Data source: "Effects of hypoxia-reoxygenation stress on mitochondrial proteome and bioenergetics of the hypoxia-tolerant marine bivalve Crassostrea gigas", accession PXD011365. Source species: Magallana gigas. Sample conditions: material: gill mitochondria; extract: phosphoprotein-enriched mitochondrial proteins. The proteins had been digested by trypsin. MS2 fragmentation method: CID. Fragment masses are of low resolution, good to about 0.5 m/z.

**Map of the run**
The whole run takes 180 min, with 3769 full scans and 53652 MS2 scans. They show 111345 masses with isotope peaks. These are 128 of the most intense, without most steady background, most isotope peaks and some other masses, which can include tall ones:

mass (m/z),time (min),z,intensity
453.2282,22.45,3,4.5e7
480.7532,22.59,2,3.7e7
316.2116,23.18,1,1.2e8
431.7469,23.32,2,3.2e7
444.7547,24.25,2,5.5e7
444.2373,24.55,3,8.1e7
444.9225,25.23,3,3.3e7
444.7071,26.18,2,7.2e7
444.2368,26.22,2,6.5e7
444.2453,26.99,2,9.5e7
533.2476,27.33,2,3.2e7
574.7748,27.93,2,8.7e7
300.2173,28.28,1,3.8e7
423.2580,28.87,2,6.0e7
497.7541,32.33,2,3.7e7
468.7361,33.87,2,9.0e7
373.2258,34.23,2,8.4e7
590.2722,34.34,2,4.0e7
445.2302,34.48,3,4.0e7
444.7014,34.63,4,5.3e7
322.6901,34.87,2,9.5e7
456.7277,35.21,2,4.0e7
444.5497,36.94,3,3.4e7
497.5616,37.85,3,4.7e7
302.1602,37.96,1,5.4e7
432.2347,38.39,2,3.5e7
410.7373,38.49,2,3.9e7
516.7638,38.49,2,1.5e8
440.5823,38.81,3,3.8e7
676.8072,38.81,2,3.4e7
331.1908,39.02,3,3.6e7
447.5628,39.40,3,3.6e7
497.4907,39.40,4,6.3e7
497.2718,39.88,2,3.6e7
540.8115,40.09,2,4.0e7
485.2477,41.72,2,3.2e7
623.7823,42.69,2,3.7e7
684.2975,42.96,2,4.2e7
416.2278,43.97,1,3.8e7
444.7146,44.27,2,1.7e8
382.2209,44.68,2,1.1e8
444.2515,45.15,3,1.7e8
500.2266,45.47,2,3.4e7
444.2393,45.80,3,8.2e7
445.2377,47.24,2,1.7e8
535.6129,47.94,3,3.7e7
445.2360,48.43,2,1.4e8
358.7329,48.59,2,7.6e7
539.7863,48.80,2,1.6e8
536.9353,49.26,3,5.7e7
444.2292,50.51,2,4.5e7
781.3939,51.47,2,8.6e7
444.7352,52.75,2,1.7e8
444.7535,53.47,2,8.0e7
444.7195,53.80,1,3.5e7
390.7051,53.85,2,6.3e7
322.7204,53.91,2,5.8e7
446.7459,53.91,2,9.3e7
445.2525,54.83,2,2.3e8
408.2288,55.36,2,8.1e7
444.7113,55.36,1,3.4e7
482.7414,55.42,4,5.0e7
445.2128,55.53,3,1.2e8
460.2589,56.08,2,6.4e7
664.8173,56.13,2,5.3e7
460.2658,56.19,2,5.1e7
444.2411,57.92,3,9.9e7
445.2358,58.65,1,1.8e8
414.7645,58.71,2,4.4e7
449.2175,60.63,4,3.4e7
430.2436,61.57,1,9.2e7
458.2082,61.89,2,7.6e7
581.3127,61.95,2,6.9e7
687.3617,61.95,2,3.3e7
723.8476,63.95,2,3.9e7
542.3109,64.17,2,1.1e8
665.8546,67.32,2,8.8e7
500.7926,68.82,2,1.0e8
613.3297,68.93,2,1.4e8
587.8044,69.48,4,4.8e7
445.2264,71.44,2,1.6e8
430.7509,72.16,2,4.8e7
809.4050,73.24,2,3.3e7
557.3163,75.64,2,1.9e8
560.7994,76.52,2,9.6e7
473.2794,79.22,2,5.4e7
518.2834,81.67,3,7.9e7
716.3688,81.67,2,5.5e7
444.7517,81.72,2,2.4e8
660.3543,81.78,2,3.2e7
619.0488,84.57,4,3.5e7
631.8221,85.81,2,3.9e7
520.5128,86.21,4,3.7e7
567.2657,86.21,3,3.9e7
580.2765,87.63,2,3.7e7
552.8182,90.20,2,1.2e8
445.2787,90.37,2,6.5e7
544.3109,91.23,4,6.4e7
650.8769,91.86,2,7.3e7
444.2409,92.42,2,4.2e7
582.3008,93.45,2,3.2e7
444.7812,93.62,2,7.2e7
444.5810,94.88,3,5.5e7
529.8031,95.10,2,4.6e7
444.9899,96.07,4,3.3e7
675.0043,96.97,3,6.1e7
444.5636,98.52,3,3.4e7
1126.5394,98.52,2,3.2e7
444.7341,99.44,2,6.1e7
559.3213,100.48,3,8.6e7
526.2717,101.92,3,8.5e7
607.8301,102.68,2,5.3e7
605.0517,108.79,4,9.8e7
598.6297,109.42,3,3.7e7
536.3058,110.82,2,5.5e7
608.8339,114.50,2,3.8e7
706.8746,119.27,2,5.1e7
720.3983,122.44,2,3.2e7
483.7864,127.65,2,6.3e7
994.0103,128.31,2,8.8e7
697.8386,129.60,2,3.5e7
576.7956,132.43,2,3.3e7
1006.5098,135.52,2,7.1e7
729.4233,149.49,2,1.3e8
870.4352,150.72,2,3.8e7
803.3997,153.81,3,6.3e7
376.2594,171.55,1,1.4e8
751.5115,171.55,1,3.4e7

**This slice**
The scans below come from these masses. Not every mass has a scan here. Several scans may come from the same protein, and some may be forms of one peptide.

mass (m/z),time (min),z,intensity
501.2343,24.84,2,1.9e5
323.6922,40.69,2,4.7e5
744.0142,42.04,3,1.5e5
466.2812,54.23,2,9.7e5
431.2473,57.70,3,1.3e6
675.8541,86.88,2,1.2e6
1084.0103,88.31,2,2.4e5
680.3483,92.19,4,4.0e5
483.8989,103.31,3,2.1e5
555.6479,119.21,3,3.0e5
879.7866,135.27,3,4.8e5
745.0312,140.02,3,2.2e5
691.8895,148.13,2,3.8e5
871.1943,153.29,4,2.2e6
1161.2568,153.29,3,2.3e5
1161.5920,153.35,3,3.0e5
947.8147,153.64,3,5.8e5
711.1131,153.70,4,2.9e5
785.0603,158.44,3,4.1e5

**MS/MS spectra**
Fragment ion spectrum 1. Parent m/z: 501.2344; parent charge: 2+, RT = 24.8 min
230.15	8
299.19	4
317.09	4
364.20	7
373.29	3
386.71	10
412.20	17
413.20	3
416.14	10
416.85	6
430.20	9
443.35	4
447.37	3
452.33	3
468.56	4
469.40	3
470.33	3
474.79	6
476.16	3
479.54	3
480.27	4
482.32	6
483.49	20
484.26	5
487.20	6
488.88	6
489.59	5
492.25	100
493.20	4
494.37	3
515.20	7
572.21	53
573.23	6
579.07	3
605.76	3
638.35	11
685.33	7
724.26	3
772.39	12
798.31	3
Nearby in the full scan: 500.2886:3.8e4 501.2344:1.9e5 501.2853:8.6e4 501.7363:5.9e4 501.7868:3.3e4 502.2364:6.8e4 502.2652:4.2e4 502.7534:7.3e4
Plausible peptides: {"DNSIGPQDR": 0.99}
Source protein: Proline dehydrogenase (A0A8W8JPY7, Magallana gigas)
Annotation:
parent-H2O^2	492.25
y5	572.21
b4-H2O	412.20
y7	772.39
y7^2	386.71
b4	430.20
b2	230.15
y6	685.33
y4	515.20
b5	487.20
y5 iso1	573.23
b3	317.09
b3-H2O	299.19

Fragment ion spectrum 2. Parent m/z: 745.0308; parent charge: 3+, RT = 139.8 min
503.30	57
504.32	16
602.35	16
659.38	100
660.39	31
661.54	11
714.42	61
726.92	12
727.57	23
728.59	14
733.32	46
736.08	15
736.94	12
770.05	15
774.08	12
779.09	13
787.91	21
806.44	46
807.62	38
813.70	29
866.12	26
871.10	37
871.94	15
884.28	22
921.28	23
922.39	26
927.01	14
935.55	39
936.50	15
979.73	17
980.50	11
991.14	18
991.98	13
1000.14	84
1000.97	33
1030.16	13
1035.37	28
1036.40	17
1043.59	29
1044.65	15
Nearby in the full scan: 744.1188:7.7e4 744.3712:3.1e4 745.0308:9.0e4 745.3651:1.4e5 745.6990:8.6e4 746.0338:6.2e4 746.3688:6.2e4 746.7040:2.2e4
Plausible peptides: {"FSEEDFKTTLNDFGVQVTR": 0.99}
Source protein: Proline dehydrogenase (A0A8W8JPY7, Magallana gigas)
Annotation:
y6	659.38
y17^2	1000.14
b12^2	714.42
y4	503.30
y7	806.44
y16^2	935.55
y15^2	871.10
y6 iso1	660.39
y14^2	813.70
y18^2	1043.59
b15^2	866.12
b13^2	787.91
y17-H2O^2	991.14
b17^2	979.73
y4 iso1	504.32
y5	602.35
b18^2	1030.16

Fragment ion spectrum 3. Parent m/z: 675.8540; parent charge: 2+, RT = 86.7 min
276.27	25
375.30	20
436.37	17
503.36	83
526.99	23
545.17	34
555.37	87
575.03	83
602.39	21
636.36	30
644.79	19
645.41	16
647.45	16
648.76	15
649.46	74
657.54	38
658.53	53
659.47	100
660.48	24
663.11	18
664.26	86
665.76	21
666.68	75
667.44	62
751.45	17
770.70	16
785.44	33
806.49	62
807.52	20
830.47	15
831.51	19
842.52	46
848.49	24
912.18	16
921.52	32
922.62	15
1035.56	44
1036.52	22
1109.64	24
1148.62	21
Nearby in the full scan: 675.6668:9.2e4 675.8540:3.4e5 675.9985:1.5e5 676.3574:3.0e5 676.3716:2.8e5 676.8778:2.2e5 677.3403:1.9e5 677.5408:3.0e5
Relative to scan 2, this peptide measures about 882.38 Da lighter. Recurring here: that scan's y4, y5, y6 and y7.
Plausible peptides: {"TTLNDFGVQVTR": 0.99}
Source protein: Proline dehydrogenase (A0A8W8JPY7, Magallana gigas)
Annotation:
y6	659.47
y10^2	575.03
y4	503.36
parent-H2O^2	666.68
y7	806.49
y9	1035.56
b5	545.17
y8	921.52
y2	276.27
y6 iso1	660.48
b8	848.49
y9 iso1	1036.52
y10	1148.62
y5	602.39
y7 iso1	807.52
y3	375.30
b8-NH3	831.51
b8-H2O	830.47
y8 iso1	922.62

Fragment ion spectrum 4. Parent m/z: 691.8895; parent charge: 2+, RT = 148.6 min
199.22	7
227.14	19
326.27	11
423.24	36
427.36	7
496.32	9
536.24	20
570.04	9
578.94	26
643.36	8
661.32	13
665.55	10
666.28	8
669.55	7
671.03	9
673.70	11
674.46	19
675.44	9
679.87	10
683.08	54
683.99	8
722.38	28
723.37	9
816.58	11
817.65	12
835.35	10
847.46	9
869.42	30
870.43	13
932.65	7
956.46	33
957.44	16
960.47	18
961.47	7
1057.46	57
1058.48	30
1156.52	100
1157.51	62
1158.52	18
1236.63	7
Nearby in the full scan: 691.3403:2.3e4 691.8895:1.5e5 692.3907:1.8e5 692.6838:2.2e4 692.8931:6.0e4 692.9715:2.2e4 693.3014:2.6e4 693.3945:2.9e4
Plausible peptides: none found

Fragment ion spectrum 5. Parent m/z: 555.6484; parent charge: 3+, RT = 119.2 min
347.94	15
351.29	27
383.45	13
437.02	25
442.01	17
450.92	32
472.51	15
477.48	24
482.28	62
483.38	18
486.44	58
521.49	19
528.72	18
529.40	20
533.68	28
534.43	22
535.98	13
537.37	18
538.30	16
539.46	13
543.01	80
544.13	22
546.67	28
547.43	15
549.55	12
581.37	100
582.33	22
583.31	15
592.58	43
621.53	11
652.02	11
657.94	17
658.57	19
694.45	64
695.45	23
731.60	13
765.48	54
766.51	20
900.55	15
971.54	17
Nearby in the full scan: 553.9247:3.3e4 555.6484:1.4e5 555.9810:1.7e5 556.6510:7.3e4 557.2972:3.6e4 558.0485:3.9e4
Plausible peptides: {"IKEVTESLALVMFGK": 0.99}
Source protein: Dystroglycan 1 (CGI_10020032, K1QS28, Magallana gigas)
Annotation:
y5	581.37
b10^2	543.01
y6	694.45
y4	482.28
b9^2	486.44
y7	765.48
b11^2	592.58
b8^2	450.92
y3	351.29
b9-H2O^2	477.48
y6 iso1	695.45
y5 iso1	582.33
y7 iso1	766.51
b8-H2O^2	442.01
b12^2	657.94
b9	971.54
y6^2	347.94
b8	900.55
y7^2	383.45
b13^2	731.60

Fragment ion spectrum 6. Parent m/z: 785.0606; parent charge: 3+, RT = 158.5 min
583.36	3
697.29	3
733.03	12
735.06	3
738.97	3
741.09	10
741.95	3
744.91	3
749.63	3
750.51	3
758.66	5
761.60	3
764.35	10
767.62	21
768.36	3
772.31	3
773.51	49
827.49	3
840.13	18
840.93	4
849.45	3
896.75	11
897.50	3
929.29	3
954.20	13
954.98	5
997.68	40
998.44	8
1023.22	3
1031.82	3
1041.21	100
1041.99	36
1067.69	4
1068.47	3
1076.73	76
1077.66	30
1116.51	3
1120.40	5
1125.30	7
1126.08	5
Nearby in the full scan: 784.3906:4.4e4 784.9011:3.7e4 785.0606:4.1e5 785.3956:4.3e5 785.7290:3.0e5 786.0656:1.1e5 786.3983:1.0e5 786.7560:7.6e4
Plausible peptides: {"NSASSDLLTAIDDMINKEFIR": 0.99}
Source protein: Putative asparaginyl-tRNA synthetase, mitochondrial (CGI_10014704, K1QJZ0, Magallana gigas)
Annotation:
y18^2	1041.21
y19^2	1076.73
y17^2	997.68
y14^2	840.13
y16^2	954.20
y12^2	733.03
y15^2	896.75
y11^2	697.29

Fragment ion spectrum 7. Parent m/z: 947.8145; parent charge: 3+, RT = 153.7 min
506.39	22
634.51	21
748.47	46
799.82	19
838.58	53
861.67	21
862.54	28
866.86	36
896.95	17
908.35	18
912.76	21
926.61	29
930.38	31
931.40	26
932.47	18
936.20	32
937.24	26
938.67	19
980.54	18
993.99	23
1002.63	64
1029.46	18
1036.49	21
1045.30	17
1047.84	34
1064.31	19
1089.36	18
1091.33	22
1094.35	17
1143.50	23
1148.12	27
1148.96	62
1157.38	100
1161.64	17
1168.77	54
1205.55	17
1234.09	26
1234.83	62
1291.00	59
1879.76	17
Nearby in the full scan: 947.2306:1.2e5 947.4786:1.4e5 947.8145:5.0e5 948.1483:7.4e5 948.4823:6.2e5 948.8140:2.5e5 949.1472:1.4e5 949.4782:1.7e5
Plausible peptides: {"TGELQPLVASLQVEEEEQLNQMLSR": 0.90}
Source protein: Proline dehydrogenase (A0A8W8JPY7, Magallana gigas)
Annotation:
y20^2	1157.38
y17^2	1002.63
b23^2	1291.00
b21^2	1168.77
b8	838.58
y6	748.47
y14^2	866.86
b19^2	1047.84
b16^2	862.54
y20-H2O^2	1148.12
b22^2	1234.09
y4	506.39
y5	634.51
y7	861.67

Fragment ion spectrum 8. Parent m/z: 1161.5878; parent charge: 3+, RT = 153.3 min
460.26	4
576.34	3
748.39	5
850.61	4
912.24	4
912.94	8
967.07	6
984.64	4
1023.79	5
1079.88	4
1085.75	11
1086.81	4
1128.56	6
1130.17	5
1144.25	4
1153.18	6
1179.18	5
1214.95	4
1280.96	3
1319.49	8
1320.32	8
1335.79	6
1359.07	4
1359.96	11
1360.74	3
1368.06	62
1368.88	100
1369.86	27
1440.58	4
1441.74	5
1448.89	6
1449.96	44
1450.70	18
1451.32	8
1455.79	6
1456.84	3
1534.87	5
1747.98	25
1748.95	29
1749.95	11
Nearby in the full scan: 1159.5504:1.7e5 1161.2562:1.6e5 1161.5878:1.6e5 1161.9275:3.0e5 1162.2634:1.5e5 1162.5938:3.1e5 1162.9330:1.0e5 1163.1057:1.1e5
Plausible peptides: {"LDVSGIYPPIATPFN(deam)KDESIAFDKLTENMQK": 0.30, "LDVSGIYPPIATPFNKDESIAFDKLTEN(deam)MQK": 0.30, "LDVSGIYPPIATPFNKDESIAFDKLTENMQ(deam)K": 0.15}
The fragments leave the site open.
Source protein: Dihydrodipicolinate synthase-like, mitochondrial (CGI_10003698, K1QTQ6, Magallana gigas), if the peptide is right
Annotation for the first candidate:
y24^2	1368.06
y25^2	1449.96
y29^3	1085.75
y23^2	1319.49
y25^3	967.07
y19^2	1128.56
y27^2	1534.87
b7	748.39
y20^2	1179.18
y21^2	1214.95

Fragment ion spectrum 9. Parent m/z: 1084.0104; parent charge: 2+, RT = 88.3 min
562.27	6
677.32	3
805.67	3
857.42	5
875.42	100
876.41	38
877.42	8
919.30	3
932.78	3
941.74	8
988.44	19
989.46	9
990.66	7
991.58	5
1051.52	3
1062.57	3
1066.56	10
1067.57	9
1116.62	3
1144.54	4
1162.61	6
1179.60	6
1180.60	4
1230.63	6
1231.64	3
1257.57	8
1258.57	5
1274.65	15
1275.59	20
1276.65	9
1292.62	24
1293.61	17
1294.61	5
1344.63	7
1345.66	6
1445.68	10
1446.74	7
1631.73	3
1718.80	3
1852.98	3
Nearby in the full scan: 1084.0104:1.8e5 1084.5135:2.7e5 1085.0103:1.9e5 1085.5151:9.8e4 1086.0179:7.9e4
Plausible peptides: {"SVVYSWTNNQLPTDSC(cam)PAK": 0.99}
Source protein: Dystroglycan 1 (CGI_10020032, K1QS28, Magallana gigas)
Annotation:
y8	875.42
y8 iso1	876.41
b11	1292.62
b11-NH3	1275.59
y9	988.44
b11 iso1	1293.61
b11-H2O	1274.65
y13	1445.68
b11-NH3 iso1	1276.65
y9 iso1	989.46
y16^2	941.74
y12	1344.63
y13 iso1	1446.74
b10-NH3	1162.61
y11	1230.63
b10	1179.60
y5	562.27
y12 iso1	1345.66
y8-H2O	857.42
b10 iso1	1180.60
y15	1718.80
y11 iso1	1231.64
y10	1116.62
y6	677.32
y14	1631.73
b8-H2O	919.30
b9	1051.52
b16	1852.98

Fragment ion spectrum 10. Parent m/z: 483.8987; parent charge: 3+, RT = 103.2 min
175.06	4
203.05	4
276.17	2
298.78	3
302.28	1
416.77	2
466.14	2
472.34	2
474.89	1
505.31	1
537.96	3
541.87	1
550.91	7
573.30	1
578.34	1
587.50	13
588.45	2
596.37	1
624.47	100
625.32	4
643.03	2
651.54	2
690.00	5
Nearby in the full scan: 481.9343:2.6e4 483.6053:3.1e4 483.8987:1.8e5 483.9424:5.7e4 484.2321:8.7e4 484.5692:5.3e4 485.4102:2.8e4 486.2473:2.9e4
Plausible peptides: {"AMFEFLDPSHQK": 0.90}
Source protein: L-threonine 3-dehydrogenase, mitochondrial (A0A8W8JMM3, Magallana gigas)
Annotation:
y10^2	624.47
y9^2	550.91
y11^2	690.00
b2	203.05
a2	175.06
y5^2	298.78

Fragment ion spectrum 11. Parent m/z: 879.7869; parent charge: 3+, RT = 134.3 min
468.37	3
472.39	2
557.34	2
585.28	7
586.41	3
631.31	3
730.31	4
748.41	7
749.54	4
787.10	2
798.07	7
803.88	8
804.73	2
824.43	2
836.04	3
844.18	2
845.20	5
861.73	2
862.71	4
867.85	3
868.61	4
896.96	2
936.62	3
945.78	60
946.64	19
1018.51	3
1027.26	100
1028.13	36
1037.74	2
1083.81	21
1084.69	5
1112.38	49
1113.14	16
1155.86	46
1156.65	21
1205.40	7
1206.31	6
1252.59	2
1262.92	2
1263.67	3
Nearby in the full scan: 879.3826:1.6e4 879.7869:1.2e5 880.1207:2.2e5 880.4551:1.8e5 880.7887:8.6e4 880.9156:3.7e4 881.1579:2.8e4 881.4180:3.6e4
Plausible peptides: {"LDVSGIYPPIATPFNKDESIAFDK": 0.90}
Source protein: Dihydrodipicolinate synthase-like, mitochondrial (CGI_10003698, K1QTQ6, Magallana gigas)
Annotation:
y18^2	1027.26
y17^2	945.78
y20^2	1112.38
y21^2	1155.86
y19^2	1083.81
b7	748.41
b6	585.28
b7-H2O	730.31
b7 iso1	749.54
b6 iso1	586.41
y16^2	896.96
b5	472.39

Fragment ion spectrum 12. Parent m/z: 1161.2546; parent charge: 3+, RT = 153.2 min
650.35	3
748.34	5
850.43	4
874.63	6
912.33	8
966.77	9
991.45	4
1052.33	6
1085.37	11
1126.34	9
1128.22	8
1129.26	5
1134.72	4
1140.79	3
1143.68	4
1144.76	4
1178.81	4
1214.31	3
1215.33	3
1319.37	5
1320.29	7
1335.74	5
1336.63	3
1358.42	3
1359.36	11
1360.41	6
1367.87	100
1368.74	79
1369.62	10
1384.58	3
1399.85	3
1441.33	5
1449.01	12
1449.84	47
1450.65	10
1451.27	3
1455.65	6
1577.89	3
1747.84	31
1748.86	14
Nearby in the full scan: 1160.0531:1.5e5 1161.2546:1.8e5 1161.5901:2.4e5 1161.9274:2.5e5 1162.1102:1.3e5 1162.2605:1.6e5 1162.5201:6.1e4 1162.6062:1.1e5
Relative to scan 11, this peptide measures about 844.40 Da heavier. The peaks in common include that scan's b7. Moved by the same mass, divided by the ion's charge: that scan's y16^2 to 1319.37 (y23^2 here), y17^2 to 1367.87 (y24^2 here), y18^2 to 1449.01 (y25^2 here), y21^2 to 1577.89 (y28^2 here).
Plausible peptides: {"LDVSGIYPPIATPFNKDESIAFDKLTENMQK": 0.90}
Source protein: Dihydrodipicolinate synthase-like, mitochondrial (CGI_10003698, K1QTQ6, Magallana gigas)
Annotation:
y24^2	1367.87
y25^2	1449.01
y29^3	1085.37
y25^3	966.77
b11	1126.34
y24^3	912.33
y19^2	1128.22
y28^3	1052.33
b7	748.34
y23^2	1319.37
y8	991.45
y20^2	1178.81
y21^2	1214.31
y28^2	1577.89

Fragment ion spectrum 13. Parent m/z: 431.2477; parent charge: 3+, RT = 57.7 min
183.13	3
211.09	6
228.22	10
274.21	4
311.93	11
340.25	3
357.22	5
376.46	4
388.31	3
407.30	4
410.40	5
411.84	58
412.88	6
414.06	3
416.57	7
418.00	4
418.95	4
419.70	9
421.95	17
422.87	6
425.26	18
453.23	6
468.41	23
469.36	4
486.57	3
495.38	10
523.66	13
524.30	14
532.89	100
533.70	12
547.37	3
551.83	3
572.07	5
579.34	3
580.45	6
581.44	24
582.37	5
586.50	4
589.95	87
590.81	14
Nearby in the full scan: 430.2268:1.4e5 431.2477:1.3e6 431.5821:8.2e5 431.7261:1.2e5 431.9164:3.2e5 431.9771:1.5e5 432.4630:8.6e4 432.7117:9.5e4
Plausible peptides: {"LNEIAEYAIKK": 0.99}
Source protein: Proline dehydrogenase (A0A8W8JPY7, Magallana gigas)
Annotation:
y9^2	532.89
y10^2	589.95
y7^2	411.84
y8^2	468.41
parent-H2O^3	425.26
y5^2	311.93
b2	228.22
b3	357.22
y6^2	376.46
y3	388.31

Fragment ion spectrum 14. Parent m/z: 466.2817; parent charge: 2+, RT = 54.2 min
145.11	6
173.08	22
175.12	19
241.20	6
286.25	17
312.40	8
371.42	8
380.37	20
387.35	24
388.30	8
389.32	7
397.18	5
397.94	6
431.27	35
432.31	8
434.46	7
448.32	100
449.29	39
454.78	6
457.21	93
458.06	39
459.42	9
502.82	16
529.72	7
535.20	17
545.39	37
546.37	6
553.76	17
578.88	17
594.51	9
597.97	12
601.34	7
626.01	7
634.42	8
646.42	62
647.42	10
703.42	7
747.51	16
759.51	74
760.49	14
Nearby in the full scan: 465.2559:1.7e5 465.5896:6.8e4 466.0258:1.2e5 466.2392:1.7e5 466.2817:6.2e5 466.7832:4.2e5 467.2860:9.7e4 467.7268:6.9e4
Plausible peptides: {"TALTSAVLR": 0.99}
Source protein: Putative asparaginyl-tRNA synthetase, mitochondrial (CGI_10014704, K1QJZ0, Magallana gigas)
Annotation:
parent-H2O^2	457.21
y7	759.51
y6	646.42
y5	545.39
y3	387.35
b2	173.08
y7^2	380.37
y1	175.12
b3	286.25
y7 iso1	760.49
y6 iso1	647.42
y7-H2O^2	371.42
y3 iso1	388.30
a2	145.11
y5 iso1	546.37

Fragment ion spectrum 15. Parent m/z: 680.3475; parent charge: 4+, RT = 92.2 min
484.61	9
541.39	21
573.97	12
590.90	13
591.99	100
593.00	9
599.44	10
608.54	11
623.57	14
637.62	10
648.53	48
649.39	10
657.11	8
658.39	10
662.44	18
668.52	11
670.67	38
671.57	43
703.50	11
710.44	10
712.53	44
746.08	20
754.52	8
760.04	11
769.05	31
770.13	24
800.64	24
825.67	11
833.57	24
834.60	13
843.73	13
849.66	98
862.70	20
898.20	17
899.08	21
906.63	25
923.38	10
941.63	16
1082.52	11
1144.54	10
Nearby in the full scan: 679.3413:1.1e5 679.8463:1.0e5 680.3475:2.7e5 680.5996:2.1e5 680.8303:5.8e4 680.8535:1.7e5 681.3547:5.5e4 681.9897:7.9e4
Plausible peptides: {"ATFYGHFVAGEDQITIRPVVNNNR": 0.99}
Source protein: Proline dehydrogenase (A0A8W8JPY7, Magallana gigas)
Annotation:
y10^2	591.99
y22^3	849.66
b12^2	648.53
y12^2 or b13^2	712.53
b14^2	769.05
y21^3	800.64
y9^2	541.39
b11^2	590.90
b14-H2O^2	760.04
b13-H2O^2 or y12-H2O^2	703.50
b8	923.38

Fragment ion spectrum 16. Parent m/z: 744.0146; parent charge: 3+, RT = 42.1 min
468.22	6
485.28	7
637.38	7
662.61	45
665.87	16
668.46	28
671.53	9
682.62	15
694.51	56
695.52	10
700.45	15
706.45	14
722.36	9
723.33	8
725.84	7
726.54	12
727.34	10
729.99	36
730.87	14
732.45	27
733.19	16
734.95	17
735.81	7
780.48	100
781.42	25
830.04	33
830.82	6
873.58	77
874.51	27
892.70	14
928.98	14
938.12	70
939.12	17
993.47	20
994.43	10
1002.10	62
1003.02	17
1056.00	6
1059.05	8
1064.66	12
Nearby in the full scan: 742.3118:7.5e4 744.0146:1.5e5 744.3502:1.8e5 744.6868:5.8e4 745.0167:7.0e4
Plausible peptides: {"LNQESVTAGGTSNIEHDNSTR": 0.99}
Source protein: Proline dehydrogenase (A0A8W8JPY7, Magallana gigas)
Annotation:
y15^2	780.48
y17^2	873.58
y18^2	938.12
y19^2	1002.10
y13^2	694.51
y14^2	729.99
y16^2	830.04
y19^3	668.46
y12^2	665.87
y20^3	706.45
y18-H2O^2	928.98
b6	671.53
y20^2	1059.05
y11^2	637.38
b4	485.28
b4-NH3	468.22

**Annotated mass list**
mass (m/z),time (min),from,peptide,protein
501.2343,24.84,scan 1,DNSIGPQDR,Proline dehydrogenase (A0A8W8JPY7)
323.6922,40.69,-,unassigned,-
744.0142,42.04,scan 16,LNQESVTAGGTSNIEHDNSTR,Proline dehydrogenase (A0A8W8JPY7)
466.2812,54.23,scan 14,TALTSAVLR,"Putative asparaginyl-tRNA synthetase, mitochondrial (K1QJZ0)"
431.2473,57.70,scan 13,LNEIAEYAIKK,Proline dehydrogenase (A0A8W8JPY7)
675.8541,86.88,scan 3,TTLNDFGVQVTR,Proline dehydrogenase (A0A8W8JPY7)
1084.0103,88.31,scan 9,SVVYSWTNNQLPTDSC(cam)PAK,Dystroglycan 1 (K1QS28)
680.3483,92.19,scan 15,ATFYGHFVAGEDQITIRPVVNNNR,Proline dehydrogenase (A0A8W8JPY7)
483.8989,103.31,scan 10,AMFEFLDPSHQK,"L-threonine 3-dehydrogenase, mitochondrial (A0A8W8JMM3)"
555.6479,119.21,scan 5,IKEVTESLALVMFGK,Dystroglycan 1 (K1QS28)
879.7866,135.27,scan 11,LDVSGIYPPIATPFNKDESIAFDK,"Dihydrodipicolinate synthase-like, mitochondrial (K1QTQ6)"
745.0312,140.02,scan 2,FSEEDFKTTLNDFGVQVTR,Proline dehydrogenase (A0A8W8JPY7)
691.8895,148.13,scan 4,unassigned,-
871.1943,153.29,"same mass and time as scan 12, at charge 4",LDVSGIYPPIATPFNKDESIAFDKLTENMQK,"Dihydrodipicolinate synthase-like, mitochondrial (K1QTQ6)"
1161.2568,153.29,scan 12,LDVSGIYPPIATPFNKDESIAFDKLTENMQK,"Dihydrodipicolinate synthase-like, mitochondrial (K1QTQ6)"
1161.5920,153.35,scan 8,LDVSGIYPPIATPFN(deam)KDESIAFDKLTENMQK (only a guess),"Dihydrodipicolinate synthase-like, mitochondrial (K1QTQ6), if the peptide is right"
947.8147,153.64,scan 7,TGELQPLVASLQVEEEEQLNQMLSR,Proline dehydrogenase (A0A8W8JPY7)
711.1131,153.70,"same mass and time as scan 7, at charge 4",TGELQPLVASLQVEEEEQLNQMLSR,Proline dehydrogenase (A0A8W8JPY7)
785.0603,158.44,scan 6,NSASSDLLTAIDDMINKEFIR,"Putative asparaginyl-tRNA synthetase, mitochondrial (K1QJZ0)"

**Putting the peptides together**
- Scans 1, 2, 3, 7, 13, 15 and 16: 7 peptides of Proline dehydrogenase (A0A8W8JPY7, Magallana gigas). These scans cover residues 43-63, 130-153, 294-312, 356-391 and 532-540 of its 624 residues.
- Scans 5 and 9: 2 peptides of Dystroglycan 1 (CGI_10020032, K1QS28, Magallana gigas). These scans cover residues 563-577 and 592-610 of its 838 residues.
- Scans 6 and 14: 2 peptides of Putative asparaginyl-tRNA synthetase, mitochondrial (CGI_10014704, K1QJZ0, Magallana gigas). These scans cover residues 97-105 and 254-274 of its 821 residues.
- Scans 11 and 12: 2 peptides of Dihydrodipicolinate synthase-like, mitochondrial (CGI_10003698, K1QTQ6, Magallana gigas). These scans cover residues 44-74 of its 89 residues. Scan 8 may belong here too.